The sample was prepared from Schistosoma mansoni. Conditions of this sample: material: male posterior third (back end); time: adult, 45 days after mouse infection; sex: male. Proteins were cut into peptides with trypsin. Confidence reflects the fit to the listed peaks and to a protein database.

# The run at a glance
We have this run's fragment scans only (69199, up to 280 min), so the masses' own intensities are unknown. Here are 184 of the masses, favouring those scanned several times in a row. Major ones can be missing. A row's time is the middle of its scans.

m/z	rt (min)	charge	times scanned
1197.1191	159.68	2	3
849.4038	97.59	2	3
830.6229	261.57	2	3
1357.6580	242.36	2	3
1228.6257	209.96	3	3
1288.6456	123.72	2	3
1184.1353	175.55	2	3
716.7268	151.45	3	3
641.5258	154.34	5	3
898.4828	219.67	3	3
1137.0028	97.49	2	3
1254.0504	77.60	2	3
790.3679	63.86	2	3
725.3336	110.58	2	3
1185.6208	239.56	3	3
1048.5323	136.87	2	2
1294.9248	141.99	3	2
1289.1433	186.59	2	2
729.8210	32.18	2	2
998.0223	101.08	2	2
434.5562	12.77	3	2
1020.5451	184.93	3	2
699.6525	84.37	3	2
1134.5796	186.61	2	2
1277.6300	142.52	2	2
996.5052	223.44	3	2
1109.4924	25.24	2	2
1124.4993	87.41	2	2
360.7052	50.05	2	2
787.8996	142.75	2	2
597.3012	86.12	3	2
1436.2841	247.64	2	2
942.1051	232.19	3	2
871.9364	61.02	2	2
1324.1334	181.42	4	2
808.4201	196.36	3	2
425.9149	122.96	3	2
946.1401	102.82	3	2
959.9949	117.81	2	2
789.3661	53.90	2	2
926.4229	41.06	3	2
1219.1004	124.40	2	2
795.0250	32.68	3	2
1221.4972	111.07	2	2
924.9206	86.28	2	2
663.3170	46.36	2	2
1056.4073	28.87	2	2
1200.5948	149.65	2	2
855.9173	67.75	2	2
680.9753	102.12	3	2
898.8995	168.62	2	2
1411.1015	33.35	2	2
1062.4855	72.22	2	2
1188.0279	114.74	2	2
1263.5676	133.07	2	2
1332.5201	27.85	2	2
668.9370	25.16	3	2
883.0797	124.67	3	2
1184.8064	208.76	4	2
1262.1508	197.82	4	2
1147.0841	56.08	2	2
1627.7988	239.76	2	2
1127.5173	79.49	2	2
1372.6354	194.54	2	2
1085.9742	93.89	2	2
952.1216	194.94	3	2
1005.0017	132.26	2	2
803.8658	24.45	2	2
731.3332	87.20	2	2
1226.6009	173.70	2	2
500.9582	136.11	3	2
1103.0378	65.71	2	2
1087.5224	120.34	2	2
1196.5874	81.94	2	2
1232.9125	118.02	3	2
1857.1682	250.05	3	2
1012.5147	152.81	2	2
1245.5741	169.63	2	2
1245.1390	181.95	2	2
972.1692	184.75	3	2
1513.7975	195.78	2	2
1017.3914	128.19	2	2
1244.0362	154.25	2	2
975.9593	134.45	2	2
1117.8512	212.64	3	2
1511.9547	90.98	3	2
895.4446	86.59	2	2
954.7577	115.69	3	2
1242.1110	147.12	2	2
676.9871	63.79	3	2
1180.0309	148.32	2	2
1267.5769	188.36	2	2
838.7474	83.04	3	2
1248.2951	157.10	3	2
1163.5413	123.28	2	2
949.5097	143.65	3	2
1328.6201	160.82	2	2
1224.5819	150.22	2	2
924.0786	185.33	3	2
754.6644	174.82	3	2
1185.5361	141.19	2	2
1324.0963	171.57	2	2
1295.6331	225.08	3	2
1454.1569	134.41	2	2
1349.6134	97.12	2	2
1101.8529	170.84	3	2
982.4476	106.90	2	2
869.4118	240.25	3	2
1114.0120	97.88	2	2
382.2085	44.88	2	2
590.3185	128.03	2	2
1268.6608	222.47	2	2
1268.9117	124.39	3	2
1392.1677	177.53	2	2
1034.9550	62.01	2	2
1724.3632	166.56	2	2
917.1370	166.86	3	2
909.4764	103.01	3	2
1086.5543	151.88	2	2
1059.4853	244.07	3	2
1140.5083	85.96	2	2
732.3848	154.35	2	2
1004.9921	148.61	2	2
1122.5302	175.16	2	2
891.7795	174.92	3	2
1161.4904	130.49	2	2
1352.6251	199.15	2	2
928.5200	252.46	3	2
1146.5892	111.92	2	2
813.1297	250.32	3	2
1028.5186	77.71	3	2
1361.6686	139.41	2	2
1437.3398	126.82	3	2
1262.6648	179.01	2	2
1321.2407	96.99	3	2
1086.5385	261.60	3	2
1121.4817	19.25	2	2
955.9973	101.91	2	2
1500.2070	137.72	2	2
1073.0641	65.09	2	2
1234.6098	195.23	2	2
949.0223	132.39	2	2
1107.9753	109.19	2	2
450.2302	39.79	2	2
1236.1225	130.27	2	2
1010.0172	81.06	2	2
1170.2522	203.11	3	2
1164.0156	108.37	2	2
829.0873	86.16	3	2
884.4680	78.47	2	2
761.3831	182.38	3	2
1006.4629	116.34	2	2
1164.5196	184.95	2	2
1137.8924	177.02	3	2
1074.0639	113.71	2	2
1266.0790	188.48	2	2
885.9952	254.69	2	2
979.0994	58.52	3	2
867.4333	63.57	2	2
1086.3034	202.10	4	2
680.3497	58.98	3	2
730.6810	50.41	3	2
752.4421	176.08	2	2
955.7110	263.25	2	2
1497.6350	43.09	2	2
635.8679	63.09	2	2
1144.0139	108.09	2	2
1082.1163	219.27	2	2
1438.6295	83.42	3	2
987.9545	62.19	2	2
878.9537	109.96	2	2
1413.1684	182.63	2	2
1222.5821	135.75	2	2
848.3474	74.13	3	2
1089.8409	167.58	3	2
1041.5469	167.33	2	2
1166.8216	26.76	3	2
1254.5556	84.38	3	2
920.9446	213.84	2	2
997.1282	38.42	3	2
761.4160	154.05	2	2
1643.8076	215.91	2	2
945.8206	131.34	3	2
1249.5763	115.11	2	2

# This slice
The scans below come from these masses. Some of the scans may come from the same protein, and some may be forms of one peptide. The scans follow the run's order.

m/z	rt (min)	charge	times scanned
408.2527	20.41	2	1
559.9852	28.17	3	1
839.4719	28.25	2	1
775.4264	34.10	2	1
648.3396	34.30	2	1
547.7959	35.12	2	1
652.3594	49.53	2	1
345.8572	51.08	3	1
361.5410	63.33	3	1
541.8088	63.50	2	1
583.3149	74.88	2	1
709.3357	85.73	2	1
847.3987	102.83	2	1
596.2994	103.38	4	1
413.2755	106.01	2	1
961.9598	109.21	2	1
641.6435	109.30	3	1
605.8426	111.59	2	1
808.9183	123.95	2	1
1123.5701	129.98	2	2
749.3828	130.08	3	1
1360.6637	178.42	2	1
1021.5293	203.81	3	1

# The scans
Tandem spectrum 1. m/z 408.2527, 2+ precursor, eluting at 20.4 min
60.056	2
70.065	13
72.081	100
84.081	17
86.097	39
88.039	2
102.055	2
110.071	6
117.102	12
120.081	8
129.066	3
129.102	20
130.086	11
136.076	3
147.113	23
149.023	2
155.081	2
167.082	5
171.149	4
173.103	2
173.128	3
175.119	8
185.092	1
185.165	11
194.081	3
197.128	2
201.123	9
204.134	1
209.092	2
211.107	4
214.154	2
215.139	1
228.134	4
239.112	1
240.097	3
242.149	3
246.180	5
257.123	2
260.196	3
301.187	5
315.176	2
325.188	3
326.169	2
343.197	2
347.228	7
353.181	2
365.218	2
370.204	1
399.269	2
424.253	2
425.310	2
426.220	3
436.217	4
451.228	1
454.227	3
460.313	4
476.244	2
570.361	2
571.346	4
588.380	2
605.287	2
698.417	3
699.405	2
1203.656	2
Rank 1: VQQLTVK
Conf.: very high, 98%
Marked peaks: 72.08 = immonium V; 84.08 = immonium K-NH3; 86.10 = immonium L/I; 129.10 = y1-H2O; 130.09 = y1-NH3; 147.11 = y1; 173.13 = int. TV-CO; 197.13 = int. LT-H2O; 201.12 = int. TV; 211.11 = b2-NH3; 214.15 = int. QL-CO; 215.14 = int. LT; 228.13 = b2; 242.15 = int. QL; 246.18 = y2; 257.12 = int. QQ; 325.19 = int. QLT-H2O; 343.20 = int. QLT; 347.23 = y3; 460.31 = y4; 570.36 = y5-H2O; 571.35 = y5-NH3; 698.42 = y6-H2O; 699.41 = y6-NH3

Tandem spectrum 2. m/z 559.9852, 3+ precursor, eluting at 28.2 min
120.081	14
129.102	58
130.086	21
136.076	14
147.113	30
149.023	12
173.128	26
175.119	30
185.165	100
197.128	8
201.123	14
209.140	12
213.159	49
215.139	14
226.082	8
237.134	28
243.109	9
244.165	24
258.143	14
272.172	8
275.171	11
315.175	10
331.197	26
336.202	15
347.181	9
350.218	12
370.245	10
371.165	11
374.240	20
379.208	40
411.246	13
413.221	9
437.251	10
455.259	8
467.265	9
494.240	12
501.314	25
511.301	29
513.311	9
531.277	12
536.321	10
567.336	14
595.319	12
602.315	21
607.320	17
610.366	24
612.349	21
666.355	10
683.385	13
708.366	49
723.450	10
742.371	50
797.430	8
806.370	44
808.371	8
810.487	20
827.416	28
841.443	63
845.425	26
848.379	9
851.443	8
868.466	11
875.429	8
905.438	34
Rank 1: KLQNQANASIVHVQK
Conf.: very high, 99%
Marked peaks: 129.10 = y1-H2O; 130.09 = y1-NH3; 147.11 = y1; 258.14 = y2-NH3; 275.17 = y2; 336.20 = int. VHV; 350.22 = int. IVH; 370.25 = b3; 371.17 = int. QNQ; 374.24 = y3; 437.25 = int. SIVH; 467.27 = b4-NH3; 511.30 = y4; 595.32 = b5-NH3; 610.37 = y5; 612.35 = b5; 666.36 = b6-NH3; 683.39 = b6; 723.45 = y6; 797.43 = b7; 810.49 = y7; 851.44 = b8-NH3; 868.47 = b8
Likely interfering peptide: VIVGM[Oxidation]AAESPK [z=2] - 213.16 = b2; 244.17 = y2; 331.20 = y3; 531.28 = y5; 602.32 = y6; 806.37 = y8; 905.44 = y9

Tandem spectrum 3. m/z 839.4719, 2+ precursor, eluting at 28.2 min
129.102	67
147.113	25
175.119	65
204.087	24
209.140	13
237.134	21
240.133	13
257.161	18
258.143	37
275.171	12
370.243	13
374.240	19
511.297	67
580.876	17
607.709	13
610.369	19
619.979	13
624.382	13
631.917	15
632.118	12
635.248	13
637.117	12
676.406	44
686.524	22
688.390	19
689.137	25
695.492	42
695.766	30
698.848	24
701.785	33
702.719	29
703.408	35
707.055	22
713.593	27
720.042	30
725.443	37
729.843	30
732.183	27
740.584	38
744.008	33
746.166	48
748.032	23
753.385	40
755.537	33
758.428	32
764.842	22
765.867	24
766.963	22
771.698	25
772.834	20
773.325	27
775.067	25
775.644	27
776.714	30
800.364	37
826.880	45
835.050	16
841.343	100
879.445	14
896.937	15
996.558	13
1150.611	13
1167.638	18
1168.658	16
The same neutral mass as scan 2, in a different charge state and at about the same time. The peaks in common include scan 2's b3, y1, y2, y3, y4 and y5.
Rank 1: KLQNQANASIVHVQK
Conf.: high, 90%
Marked peaks: 129.10 = y1-H2O; 147.11 = y1; 257.16 = y2-H2O; 258.14 = y2-NH3; 275.17 = y2; 370.24 = b3; 374.24 = y3; 511.30 = y4; 610.37 = y5; 1150.61 = b11-NH3; 1167.64 = b11

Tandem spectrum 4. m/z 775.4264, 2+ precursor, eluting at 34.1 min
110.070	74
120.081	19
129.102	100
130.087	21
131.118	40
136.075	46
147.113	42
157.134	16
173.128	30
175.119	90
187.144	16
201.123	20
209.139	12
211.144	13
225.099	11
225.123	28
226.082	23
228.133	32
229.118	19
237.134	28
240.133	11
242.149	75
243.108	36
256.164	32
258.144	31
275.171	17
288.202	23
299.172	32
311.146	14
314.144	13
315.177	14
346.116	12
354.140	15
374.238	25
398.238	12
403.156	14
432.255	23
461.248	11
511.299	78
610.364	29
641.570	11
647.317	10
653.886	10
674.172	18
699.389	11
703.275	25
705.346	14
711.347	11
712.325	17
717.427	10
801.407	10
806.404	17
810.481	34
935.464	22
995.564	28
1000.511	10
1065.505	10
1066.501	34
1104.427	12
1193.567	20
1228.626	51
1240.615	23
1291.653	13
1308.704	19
Relative to scan 3, the neutral mass is about 128.09 Da lighter. The peaks in common include scan 3's y1, y2, y3, y4 and y5. Shifted by that mass: scan 3's b3 to 242.15 (b2 here).
Rank 1: LQNQANASIVHVQK
Conf.: very high, 99%
Marked peaks: 110.07 = immonium H; 129.10 = y1-H2O; 130.09 = y1-NH3; 147.11 = y1; 225.12 = b2-NH3; 242.15 = b2; 258.14 = y2-NH3; 275.17 = y2; 314.14 = int. NQA; 374.24 = y3; 432.26 = y8-H2O++; 511.30 = y4; 610.36 = y5; 810.48 = y7; 995.56 = y9; 1308.70 = y12

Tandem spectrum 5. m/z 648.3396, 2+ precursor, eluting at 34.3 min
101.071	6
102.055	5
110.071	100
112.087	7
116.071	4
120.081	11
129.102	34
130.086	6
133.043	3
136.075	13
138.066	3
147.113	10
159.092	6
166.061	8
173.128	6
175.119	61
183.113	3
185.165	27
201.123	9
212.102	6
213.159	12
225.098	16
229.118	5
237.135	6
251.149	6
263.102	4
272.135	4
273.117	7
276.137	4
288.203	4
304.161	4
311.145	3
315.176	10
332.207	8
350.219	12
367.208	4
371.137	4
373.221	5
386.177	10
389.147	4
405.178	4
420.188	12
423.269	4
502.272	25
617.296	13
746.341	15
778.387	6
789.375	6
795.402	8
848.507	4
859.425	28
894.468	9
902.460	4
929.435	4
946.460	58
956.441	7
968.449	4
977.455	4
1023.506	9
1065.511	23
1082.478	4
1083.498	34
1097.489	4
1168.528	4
Rank 1: LVHSLEDVNNR
Conf.: very high, 99%
Marked peaks: 102.06 = immonium E; 110.07 = immonium H; 112.09 = immonium R-NH3; 173.13 = int. SL-CO; 175.12 = y1; 183.11 = int. SL-H2O; 185.17 = a2; 201.12 = int. SL; 213.16 = b2; 225.10 = int. HS; 237.14 = int. VH; 272.14 = y2-NH3; 332.21 = b3-H2O; 350.22 = b3; 386.18 = y3-NH3; 502.27 = y4; 617.30 = y5; 746.34 = y6; 859.43 = y7; 929.44 = y8-NH3; 946.46 = y8; 1065.51 = y9-H2O

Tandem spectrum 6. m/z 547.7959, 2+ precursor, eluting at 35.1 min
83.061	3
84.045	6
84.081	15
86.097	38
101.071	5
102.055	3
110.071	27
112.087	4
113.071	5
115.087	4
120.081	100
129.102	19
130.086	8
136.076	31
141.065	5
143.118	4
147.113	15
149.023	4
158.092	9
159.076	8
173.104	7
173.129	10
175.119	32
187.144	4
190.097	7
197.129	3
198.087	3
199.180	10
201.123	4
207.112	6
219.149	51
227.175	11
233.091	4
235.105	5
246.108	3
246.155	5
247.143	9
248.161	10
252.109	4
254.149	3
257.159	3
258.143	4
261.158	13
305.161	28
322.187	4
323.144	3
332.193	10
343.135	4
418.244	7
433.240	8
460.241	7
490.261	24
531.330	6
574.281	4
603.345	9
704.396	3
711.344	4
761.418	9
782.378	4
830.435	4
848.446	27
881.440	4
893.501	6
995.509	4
Rank 1: VFSGTIGTGQK
Conf.: very high, 99%
Marked peaks: 84.05 = immonium Q-NH3; 84.08 = immonium K-NH3; 86.10 = immonium L/I; 101.07 = immonium Q; 120.08 = immonium F; 129.10 = y1-H2O; 130.09 = y1-NH3; 141.07 = int. GT-H2O; 147.11 = y1; 159.08 = int. GT; 219.15 = a2; 246.11 = int. SGT; 247.14 = b2; 257.16 = y2-H2O; 258.14 = y2-NH3; 332.19 = y3; 433.24 = y4; 490.26 = y5; 603.35 = y6; 704.40 = y7; 761.42 = y8; 830.44 = y9-H2O; 848.45 = y9; 995.51 = y10

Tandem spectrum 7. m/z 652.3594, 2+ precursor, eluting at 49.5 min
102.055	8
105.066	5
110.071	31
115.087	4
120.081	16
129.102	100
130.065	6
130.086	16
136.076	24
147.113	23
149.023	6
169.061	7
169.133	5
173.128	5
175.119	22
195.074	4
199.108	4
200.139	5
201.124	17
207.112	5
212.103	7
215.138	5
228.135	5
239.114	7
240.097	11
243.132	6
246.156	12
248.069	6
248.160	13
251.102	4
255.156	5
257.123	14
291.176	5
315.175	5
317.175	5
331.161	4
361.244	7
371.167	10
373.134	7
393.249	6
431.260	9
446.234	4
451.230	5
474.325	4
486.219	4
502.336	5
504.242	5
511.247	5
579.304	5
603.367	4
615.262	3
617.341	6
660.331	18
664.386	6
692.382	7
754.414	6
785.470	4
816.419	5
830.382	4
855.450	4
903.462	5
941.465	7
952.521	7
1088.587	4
Rank 1: SKDEQIELLTK
Conf.: high, 90%
Marked peaks: 102.06 = immonium E; 129.10 = y1-H2O; 130.09 = y1-NH3; 147.11 = y1; 199.11 = b2-NH3; 248.16 = y2; 331.16 = b3; 361.24 = y3; 474.33 = y4; 579.30 = b10++; 603.37 = y5; 830.38 = b7; 1088.59 = y9
Likely interfering peptide: LRDHGLLAKPTHDTIIR [z=3] - 175.12 = y1; 502.34 = y4; 692.38 = b6; 754.41 = y6; 952.52 = y8

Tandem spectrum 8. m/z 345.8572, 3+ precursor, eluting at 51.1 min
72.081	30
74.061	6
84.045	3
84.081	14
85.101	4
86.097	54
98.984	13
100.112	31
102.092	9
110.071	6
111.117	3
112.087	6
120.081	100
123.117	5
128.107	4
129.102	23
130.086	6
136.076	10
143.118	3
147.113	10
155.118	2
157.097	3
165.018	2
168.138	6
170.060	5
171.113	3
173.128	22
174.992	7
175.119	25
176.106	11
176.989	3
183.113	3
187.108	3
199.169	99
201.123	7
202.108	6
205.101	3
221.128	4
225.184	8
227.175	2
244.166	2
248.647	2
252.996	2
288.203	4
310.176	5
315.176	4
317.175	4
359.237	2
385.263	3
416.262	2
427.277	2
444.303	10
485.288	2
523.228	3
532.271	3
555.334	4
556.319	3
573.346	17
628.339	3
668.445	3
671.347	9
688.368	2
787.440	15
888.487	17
Rank 1: FTVDELRR
Conf.: very high, 99%
Marked peaks: 72.08 = immonium V; 74.06 = immonium T; 84.05 = immonium E-H2O; 86.10 = immonium L/I; 112.09 = immonium R-NH3; 120.08 = immonium F; 173.13 = int. TV-CO; 175.12 = y1; 183.11 = int. TV-H2O; 201.12 = int. TV; 221.13 = a2; 427.28 = y3-NH3; 444.30 = y3; 555.33 = y4-H2O; 556.32 = y4-NH3; 573.35 = y4; 671.35 = y5-NH3; 688.37 = y5; 787.44 = y6; 888.49 = y7

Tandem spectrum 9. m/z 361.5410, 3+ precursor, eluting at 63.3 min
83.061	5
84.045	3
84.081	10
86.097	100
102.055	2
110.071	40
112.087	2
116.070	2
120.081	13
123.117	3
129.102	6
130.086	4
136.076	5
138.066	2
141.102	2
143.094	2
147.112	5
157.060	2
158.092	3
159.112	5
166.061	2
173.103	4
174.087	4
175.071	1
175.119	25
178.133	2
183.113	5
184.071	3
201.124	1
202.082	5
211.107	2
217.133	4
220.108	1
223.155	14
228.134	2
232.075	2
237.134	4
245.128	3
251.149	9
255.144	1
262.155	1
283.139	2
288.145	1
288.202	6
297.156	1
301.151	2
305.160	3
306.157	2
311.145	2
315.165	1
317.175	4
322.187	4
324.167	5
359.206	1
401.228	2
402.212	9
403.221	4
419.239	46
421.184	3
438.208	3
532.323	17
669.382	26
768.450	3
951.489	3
Rank 1: LNSVHIPFR
Conf.: very high, 99%
Marked peaks: 86.10 = immonium L/I; 110.07 = immonium H; 112.09 = immonium R-NH3; 120.08 = immonium F; 158.09 = y1-NH3; 174.09 = int. NS-CO; 175.12 = y1; 184.07 = int. NS-H2O; 202.08 = int. NS; 211.11 = b2-NH3; 217.13 = int. PF-CO; 223.16 = int. HI-CO; 228.13 = b2; 237.13 = int. VH; 245.13 = int. PF; 251.15 = int. HI; 283.14 = int. NSV-H2O; 297.16 = b3-H2O; 301.15 = int. NSV; 305.16 = y2-NH3; 306.16 = int. SVH-H2O; 315.17 = b3; 322.19 = y2; 324.17 = int. SVH; 401.23 = y3-H2O; 402.21 = y3-NH3; 419.24 = y3; 438.21 = int. NSVH; 532.32 = y4; 669.38 = y5; 768.45 = y6

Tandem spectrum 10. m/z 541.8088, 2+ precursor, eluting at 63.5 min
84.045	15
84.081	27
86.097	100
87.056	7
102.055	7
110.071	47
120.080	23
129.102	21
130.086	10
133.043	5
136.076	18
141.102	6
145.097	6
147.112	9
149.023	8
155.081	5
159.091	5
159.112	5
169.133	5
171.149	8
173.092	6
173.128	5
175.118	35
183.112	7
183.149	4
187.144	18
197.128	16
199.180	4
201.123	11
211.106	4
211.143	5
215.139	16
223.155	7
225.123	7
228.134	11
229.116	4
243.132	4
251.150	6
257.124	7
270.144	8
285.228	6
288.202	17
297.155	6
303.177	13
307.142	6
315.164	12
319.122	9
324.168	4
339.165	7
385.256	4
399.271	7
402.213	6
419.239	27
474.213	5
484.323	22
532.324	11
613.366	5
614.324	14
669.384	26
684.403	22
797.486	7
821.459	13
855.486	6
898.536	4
The same neutral mass as scan 9, at another charge and at about the same time. Shared peaks include that scan's b2, b3, y1, y3, y4 and y5.
Rank 1: LNSVHIPFR
Conf.: very high, 99%
Marked peaks: 86.10 = immonium L/I; 87.06 = immonium N; 110.07 = immonium H; 120.08 = immonium F; 175.12 = y1; 183.15 = int. IP-CO; 211.11 = b2-NH3; 211.14 = int. IP; 223.16 = int. HI-CO; 228.13 = b2; 251.15 = int. HI; 297.16 = b3-H2O; 315.16 = b3; 324.17 = int. SVH; 402.21 = y3-NH3; 419.24 = y3; 532.32 = y4; 669.38 = y5; 855.49 = y7

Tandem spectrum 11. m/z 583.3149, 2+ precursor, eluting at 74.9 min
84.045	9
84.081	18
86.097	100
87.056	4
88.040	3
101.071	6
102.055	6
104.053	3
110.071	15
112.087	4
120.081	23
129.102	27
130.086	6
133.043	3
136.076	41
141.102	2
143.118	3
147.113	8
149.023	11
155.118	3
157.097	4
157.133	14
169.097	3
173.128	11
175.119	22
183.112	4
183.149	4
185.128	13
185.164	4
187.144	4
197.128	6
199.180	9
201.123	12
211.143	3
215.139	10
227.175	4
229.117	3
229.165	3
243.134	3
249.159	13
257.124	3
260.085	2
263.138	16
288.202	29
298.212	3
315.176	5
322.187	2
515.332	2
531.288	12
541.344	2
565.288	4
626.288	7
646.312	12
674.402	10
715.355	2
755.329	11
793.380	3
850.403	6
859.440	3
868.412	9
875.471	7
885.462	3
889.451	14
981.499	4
Rank 1: ALLLEYNSSR
Conf.: very high, 99%
Marked peaks: 84.05 = immonium E-H2O; 86.10 = immonium L/I; 87.06 = immonium N; 102.06 = immonium E; 112.09 = immonium R-NH3; 136.08 = immonium Y; 157.13 = a2; 175.12 = y1; 185.13 = b2; 298.21 = b3; 626.29 = y5; 755.33 = y6; 850.40 = y7-H2O; 868.41 = y7; 981.50 = y8

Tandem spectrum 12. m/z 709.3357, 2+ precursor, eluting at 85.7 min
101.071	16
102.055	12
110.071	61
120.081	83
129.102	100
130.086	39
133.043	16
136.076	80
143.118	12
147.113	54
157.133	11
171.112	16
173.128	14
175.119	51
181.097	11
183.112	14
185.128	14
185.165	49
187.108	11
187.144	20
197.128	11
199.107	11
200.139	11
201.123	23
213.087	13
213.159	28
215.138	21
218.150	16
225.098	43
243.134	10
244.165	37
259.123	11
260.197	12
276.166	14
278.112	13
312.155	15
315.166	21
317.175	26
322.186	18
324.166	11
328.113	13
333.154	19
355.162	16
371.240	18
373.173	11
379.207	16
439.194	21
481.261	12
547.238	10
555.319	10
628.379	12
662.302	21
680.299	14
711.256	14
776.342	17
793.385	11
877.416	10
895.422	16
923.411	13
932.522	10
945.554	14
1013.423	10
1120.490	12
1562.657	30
Rank 1: RFWGDNFYNAK
Conf.: very high, 99%
Marked peaks: 120.08 = immonium F; 129.10 = y1-H2O; 130.09 = y1-NH3; 136.08 = immonium Y; 147.11 = y1; 200.14 = y2-H2O; 201.12 = y2-NH3; 218.15 = y2; 315.17 = y3-NH3; 662.30 = b5; 776.34 = b6; 895.42 = a7; 923.41 = b7

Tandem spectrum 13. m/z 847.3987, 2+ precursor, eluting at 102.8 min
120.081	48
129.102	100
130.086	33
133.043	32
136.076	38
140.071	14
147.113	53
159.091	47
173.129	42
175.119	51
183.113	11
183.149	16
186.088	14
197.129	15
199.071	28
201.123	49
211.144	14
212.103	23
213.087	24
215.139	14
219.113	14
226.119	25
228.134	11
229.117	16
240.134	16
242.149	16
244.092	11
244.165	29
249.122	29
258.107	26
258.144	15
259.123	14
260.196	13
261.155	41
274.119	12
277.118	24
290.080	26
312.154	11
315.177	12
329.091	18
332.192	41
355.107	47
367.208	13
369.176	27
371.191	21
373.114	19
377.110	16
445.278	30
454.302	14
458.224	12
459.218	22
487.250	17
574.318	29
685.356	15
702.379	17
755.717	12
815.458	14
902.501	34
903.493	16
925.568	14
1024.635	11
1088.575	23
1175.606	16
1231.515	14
Rank 1: QTC[Carbamidomethyl]ESWSLQELANK
Conf.: very high, 99%
Marked peaks: 129.10 = y1-H2O; 130.09 = y1-NH3; 133.04 = immonium C(cam); 147.11 = y1; 159.09 = immonium W; 212.10 = b2-H2O; 213.09 = b2-NH3; 261.16 = y2; 332.19 = y3; 371.19 = int. LQE; 373.11 = b3-NH3; 377.11 = int. C[Carbamidomethyl]ES; 445.28 = y4; 458.22 = int. SLQE; 574.32 = y5; 685.36 = y6-NH3; 702.38 = y6; 815.46 = y7; 902.50 = y8; 1088.58 = y9; 1175.61 = y10; 1231.52 = b10-H2O

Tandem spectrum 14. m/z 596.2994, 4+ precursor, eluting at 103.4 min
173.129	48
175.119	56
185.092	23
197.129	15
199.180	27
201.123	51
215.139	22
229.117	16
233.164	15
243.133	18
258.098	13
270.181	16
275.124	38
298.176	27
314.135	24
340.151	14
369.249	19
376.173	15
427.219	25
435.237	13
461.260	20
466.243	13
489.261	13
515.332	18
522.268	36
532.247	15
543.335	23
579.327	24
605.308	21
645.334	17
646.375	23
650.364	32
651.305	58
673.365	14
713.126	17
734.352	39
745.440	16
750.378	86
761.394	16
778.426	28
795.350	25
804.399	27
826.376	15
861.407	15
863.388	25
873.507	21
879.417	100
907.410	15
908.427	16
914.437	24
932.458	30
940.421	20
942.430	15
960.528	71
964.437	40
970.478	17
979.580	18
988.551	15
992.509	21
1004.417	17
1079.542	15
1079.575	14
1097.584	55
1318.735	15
Rank 1: HHTIQTEQYFHSQVMNIIR
Conf.: very high, 99%
Marked peaks: 175.12 = y1; 275.12 = b2; 376.17 = b3; 461.26 = a4; 489.26 = b4; 515.33 = y4; 646.38 = y5; 745.44 = y6; 873.51 = y7; 960.53 = y8; 1079.58 = y9-H2O; 1097.58 = y9

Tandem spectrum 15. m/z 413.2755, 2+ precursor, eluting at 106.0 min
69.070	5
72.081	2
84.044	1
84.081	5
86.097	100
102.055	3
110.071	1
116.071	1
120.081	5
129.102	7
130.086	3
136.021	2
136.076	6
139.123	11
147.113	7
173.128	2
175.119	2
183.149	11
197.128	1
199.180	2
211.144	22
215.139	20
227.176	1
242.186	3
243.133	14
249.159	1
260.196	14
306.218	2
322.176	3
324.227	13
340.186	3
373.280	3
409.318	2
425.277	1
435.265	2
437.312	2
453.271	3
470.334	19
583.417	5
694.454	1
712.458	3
Rank 1: IELPLLK
Conf.: high, 95%
Marked peaks: 84.04 = immonium E-H2O; 84.08 = immonium K-NH3; 86.10 = immonium L/I; 102.06 = immonium E; 129.10 = y1-H2O; 130.09 = y1-NH3; 147.11 = y1; 183.15 = int. LP-CO; 199.18 = int. LL-CO; 211.14 = int. LP; 215.14 = a2; 227.18 = int. LL; 242.19 = y2-H2O; 243.13 = b2; 260.20 = y2; 322.18 = int. ELP-H2O; 324.23 = int. LPL; 340.19 = int. ELP; 373.28 = y3; 425.28 = a4; 437.31 = int. LPLL; 453.27 = b4; 470.33 = y4; 583.42 = y5; 694.45 = y6-H2O; 712.46 = y6

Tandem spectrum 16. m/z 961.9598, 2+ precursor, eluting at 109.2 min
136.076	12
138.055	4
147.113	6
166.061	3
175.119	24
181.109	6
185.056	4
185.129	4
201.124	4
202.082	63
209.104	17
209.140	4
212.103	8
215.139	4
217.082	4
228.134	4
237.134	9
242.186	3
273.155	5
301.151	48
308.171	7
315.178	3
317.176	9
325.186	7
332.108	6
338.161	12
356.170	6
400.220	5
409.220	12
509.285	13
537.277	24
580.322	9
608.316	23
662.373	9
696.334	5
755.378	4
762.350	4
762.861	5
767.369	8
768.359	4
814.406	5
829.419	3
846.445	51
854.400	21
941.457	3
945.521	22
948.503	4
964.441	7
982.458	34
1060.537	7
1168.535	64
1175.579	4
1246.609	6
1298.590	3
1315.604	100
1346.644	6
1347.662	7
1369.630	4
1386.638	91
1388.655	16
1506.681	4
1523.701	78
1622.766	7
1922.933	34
Rank 1: SNVVHAFWQSASAEYAR
Conf.: very high, 99%
Marked peaks: 136.08 = immonium Y; 175.12 = y1; 181.11 = int. HA-CO; 185.06 = b2-NH3; 202.08 = b2; 209.10 = int. HA; 209.14 = int. VH-CO; 237.13 = int. VH; 273.16 = a3; 301.15 = b3; 308.17 = int. VHA; 356.17 = int. HAF; 400.22 = b4; 409.22 = y3; 509.29 = a5; 537.28 = b5; 580.32 = a6; 608.32 = b6; 696.33 = y6; 755.38 = b7; 762.35 = y13++; 767.37 = y7; 854.40 = y8; 941.46 = b8; 964.44 = y9-H2O; 982.46 = y9; 1168.54 = y10; 1298.59 = y11-NH3; 1315.60 = y11; 1386.64 = y12; 1506.68 = y13-NH3; 1523.70 = y13; 1622.77 = y14

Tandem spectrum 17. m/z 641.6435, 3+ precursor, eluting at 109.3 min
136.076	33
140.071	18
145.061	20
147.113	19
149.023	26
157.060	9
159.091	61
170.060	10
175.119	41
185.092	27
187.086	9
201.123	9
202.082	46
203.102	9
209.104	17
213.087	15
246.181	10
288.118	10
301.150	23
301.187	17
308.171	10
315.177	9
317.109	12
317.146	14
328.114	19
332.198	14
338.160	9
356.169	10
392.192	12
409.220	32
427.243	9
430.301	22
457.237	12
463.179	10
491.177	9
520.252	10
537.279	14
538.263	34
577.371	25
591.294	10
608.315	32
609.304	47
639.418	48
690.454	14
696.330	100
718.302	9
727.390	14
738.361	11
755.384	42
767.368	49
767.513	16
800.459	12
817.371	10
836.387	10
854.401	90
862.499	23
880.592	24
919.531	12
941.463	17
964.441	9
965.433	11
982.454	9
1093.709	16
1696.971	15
The same neutral mass as scan 16, at another charge and at about the same time. Recurring here: that scan's b7, b8, y1, y3, y6, y7, y8 and y9.
Rank 1: SNVVHAFWQSASAEYAR
Conf.: very high, 99%
Marked peaks: 136.08 = immonium Y; 159.09 = immonium W; 175.12 = y1; 202.08 = b2; 209.10 = int. HA; 288.12 = int. SAE; 301.15 = b3; 308.17 = int. VHA; 317.15 = int. SASA; 356.17 = int. HAF; 392.19 = y3-NH3; 409.22 = y3; 520.25 = b5-NH3; 537.28 = b5; 538.26 = y4; 591.29 = b6-NH3; 608.32 = b6; 609.30 = y5; 696.33 = y6; 727.39 = a7; 738.36 = b7-NH3; 755.38 = b7; 767.37 = y7; 836.39 = y8-H2O; 854.40 = y8; 941.46 = b8; 964.44 = y9-H2O; 965.43 = y9-NH3; 982.45 = y9

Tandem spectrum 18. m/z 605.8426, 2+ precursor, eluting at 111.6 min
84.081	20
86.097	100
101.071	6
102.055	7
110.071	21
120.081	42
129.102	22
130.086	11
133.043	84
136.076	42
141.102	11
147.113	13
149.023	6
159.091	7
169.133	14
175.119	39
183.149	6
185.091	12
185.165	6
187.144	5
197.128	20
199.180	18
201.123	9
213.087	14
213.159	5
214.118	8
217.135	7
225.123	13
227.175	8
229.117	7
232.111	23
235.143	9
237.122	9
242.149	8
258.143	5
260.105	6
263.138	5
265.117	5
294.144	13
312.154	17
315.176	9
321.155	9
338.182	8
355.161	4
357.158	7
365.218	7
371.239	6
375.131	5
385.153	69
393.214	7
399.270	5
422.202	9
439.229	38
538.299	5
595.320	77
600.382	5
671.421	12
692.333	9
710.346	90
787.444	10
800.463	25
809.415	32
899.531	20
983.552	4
Rank 1: DPVVEAAAVALR
Conf.: very high, 99%
Marked peaks: 86.10 = immonium L/I; 102.06 = immonium E; 175.12 = y1; 185.09 = a2; 213.09 = b2; 214.12 = int. AAA; 294.14 = b3-H2O; 312.15 = b3; 393.21 = b4-H2O; 600.38 = y6; 671.42 = y7; 800.46 = y8; 899.53 = y9
Likely interfering peptide: QLC[Carbamidomethyl]VDGVTYR [z=2] - 242.15 = b2; 338.18 = y2; 439.23 = y3; 538.30 = y4; 595.32 = y5; 710.35 = y6; 809.42 = y7

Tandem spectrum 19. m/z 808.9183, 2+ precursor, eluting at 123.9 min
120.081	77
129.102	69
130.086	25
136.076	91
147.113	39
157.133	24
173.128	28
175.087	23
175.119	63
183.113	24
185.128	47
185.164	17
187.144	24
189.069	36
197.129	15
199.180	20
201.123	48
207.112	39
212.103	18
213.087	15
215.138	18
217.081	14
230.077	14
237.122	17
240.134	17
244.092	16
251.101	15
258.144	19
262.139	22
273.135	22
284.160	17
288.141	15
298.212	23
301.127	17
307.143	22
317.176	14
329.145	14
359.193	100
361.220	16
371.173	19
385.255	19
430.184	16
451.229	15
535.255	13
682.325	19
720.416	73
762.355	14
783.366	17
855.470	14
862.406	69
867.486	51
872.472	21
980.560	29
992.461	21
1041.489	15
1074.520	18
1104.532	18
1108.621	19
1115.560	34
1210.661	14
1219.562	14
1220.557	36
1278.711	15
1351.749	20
Rank 1: MGVTLNEAELSLPDK
Conf.: high, 90%
Marked peaks: 129.10 = y1-H2O; 130.09 = y1-NH3; 147.11 = y1; 189.07 = b2; 262.14 = y2; 288.14 = b3; 359.19 = y3; 371.17 = b4-H2O; 872.47 = y8; 1041.49 = b10-NH3; 1115.56 = y10

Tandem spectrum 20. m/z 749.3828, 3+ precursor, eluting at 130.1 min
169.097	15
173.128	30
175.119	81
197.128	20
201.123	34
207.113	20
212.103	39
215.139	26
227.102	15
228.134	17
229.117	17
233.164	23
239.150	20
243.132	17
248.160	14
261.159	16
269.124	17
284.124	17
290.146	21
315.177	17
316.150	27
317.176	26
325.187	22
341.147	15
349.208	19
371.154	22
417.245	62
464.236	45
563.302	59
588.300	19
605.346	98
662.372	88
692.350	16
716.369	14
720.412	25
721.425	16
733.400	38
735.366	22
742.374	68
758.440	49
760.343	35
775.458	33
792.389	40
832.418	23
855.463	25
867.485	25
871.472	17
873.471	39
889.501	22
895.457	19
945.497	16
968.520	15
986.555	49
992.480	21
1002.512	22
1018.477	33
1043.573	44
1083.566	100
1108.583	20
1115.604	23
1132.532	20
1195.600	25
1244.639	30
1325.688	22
Rank 1: KLWC[Carbamidomethyl]FGPENAGPNIVVDTTK
Conf.: very high, 99%
Marked peaks: 248.16 = y2; 269.12 = int. GPN; 284.12 = int. GPE; 316.15 = int. VDT; 325.19 = int. PNI; 341.15 = int. PEN; 349.21 = y3; 464.24 = y4; 563.30 = y5; 588.30 = b4; 662.37 = y6; 735.37 = b5; 775.46 = y7; 792.39 = b6; 889.50 = y8; 986.56 = y9; 1018.48 = b8; 1043.57 = y10; 1132.53 = b9

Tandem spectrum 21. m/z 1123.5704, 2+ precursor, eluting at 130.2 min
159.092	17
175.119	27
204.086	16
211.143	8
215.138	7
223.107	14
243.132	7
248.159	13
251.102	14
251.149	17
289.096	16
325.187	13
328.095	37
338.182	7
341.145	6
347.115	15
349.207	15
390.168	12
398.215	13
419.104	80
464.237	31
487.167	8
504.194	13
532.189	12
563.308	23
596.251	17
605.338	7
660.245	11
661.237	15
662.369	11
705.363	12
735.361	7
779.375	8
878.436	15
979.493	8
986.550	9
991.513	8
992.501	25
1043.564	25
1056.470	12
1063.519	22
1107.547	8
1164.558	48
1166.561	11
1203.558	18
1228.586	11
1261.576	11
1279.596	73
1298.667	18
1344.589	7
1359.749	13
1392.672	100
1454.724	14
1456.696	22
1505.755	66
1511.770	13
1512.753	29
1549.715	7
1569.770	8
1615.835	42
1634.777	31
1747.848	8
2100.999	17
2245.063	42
The same neutral mass as scan 20, at another charge and at about the same time. Recurring here: that scan's b5, y2, y3, y4, y5, y6, y9 and y10.
Rank 1: KLWC[Carbamidomethyl]FGPENAGPNIVVDTTK
Conf.: high, 90%
Marked peaks: 159.09 = immonium W; 248.16 = y2; 349.21 = y3; 464.24 = y4; 563.31 = y5; 662.37 = y6; 735.36 = b5; 986.55 = y9; 1043.56 = y10; 1203.56 = b10; 1511.77 = y15; 2101.00 = y19-NH3

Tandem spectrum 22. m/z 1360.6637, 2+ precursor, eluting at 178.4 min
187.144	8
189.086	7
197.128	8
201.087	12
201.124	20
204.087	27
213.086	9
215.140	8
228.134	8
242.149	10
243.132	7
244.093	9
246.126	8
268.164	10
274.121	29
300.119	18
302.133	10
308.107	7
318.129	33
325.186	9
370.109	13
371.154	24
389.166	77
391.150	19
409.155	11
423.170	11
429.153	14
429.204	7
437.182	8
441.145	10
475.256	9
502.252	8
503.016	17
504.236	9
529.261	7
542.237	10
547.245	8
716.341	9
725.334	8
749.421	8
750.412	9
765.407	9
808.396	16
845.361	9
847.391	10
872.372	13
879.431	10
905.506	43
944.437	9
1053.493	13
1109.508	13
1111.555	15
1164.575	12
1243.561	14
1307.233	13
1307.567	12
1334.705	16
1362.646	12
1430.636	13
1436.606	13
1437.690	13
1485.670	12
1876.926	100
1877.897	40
Rank 1: STEAIEDVPC[Carbamidomethyl]GNIC[Carbamidomethyl]GLVGVDQFIVK
Conf.: high, 90%
Marked peaks: 189.09 = b2; 300.12 = b3-H2O; 302.13 = int. TEA; 318.13 = b3; 371.15 = b4-H2O; 389.17 = b4; 429.15 = int. PC[Carbamidomethyl]GN; 502.25 = b5; 542.24 = int. PC[Carbamidomethyl]GNI; 749.42 = y6; 905.51 = y8; 1334.71 = y12

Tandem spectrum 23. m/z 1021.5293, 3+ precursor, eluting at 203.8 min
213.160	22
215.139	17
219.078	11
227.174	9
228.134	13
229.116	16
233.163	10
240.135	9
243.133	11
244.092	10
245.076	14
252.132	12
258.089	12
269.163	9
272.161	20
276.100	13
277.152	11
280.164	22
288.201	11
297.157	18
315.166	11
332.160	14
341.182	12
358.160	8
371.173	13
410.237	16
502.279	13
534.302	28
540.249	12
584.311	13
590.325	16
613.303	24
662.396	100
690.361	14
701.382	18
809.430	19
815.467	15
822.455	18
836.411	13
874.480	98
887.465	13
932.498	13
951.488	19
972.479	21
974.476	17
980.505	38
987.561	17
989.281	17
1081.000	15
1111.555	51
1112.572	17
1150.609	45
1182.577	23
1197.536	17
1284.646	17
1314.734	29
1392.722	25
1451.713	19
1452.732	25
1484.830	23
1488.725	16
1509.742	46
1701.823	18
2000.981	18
Rank 1: PC[Carbamidomethyl]LLEPVYLVEIQGPATAMGGIYSTLNR
Conf.: high, 90%
Marked peaks: 258.09 = b2; 371.17 = b3; 590.33 = y5; 613.30 = b5; 809.43 = b7; 972.48 = b8; 980.51 = y9; 1111.56 = y10; 1182.58 = y11; 1451.71 = y14

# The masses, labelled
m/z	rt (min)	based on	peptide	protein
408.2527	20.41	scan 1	VQQLTVK	SARC (Q32TF5)
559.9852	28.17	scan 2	KLQNQANASIVHVQK	Cle7, putative (G4M0B9)
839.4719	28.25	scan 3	KLQNQANASIVHVQK	Cle7, putative (G4M0B9)
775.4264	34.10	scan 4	LQNQANASIVHVQK	Cle7, putative (G4M0B9)
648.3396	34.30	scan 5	LVHSLEDVNNR	SARC (Q32TF5)
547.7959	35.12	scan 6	VFSGTIGTGQK	Tr-type G domain-containing protein (A0A5K4F8X9)
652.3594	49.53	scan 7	SKDEQIELLTK	Tr-type G domain-containing protein (A0A5K4F8X9)
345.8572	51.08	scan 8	FTVDELRR	Tr-type G domain-containing protein (A0A5K4F8X9)
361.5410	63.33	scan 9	LNSVHIPFR	SARC (Q32TF5)
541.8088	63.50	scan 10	LNSVHIPFR	SARC (Q32TF5)
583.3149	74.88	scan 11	ALLLEYNSSR	Cle7, putative (G4M0B9)
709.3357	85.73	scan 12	RFWGDNFYNAK	Tr-type G domain-containing protein (A0A5K4F8X9)
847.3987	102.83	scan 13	QTC[Carbamidomethyl]ESWSLQELANK	SARC (Q32TF5)
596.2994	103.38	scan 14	HHTIQTEQYFHSQVMNIIR	SARC (Q32TF5)
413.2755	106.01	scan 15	IELPLLK	SARC (Q32TF5)
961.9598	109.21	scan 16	SNVVHAFWQSASAEYAR	SARC (Q32TF5)
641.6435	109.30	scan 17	SNVVHAFWQSASAEYAR	SARC (Q32TF5)
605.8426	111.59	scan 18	DPVVEAAAVALR	Cle7, putative (G4M0B9)
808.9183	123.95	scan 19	MGVTLNEAELSLPDK	Tr-type G domain-containing protein (A0A5K4F8X9)
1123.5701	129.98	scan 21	KLWC[Carbamidomethyl]FGPENAGPNIVVDTTK	Tr-type G domain-containing protein (A0A5K4F8X9)
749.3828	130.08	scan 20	KLWC[Carbamidomethyl]FGPENAGPNIVVDTTK	Tr-type G domain-containing protein (A0A5K4F8X9)
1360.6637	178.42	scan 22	STEAIEDVPC[Carbamidomethyl]GNIC[Carbamidomethyl]GLVGVDQFIVK	Tr-type G domain-containing protein (A0A5K4F8X9)
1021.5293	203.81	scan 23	PC[Carbamidomethyl]LLEPVYLVEIQGPATAMGGIYSTLNR	Tr-type G domain-containing protein (A0A5K4F8X9)

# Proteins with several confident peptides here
- Scans 1, 5, 9, 10, 13, 14, 15, 16 and 17: 7 peptides of SARC (Q32TF5). These scans cover residues 93-111, 158-174, 201-207 and 211-251 of its 303 residues.
- Scans 2, 3, 4, 11 and 18: 4 peptides of Cle7, putative (G4M0B9). These scans cover residues 90-99, 194-205 and 214-228 of its 244 residues.
- Scans 6, 7, 8, 12, 19, 20, 21, 22 and 23: 8 peptides of Tr-type G domain-containing protein (A0A5K4F8X9). These scans cover residues 4-11, 254-264, 300-325, 408-418, 449-473, 640-659 and 730-757 of its 850 residues.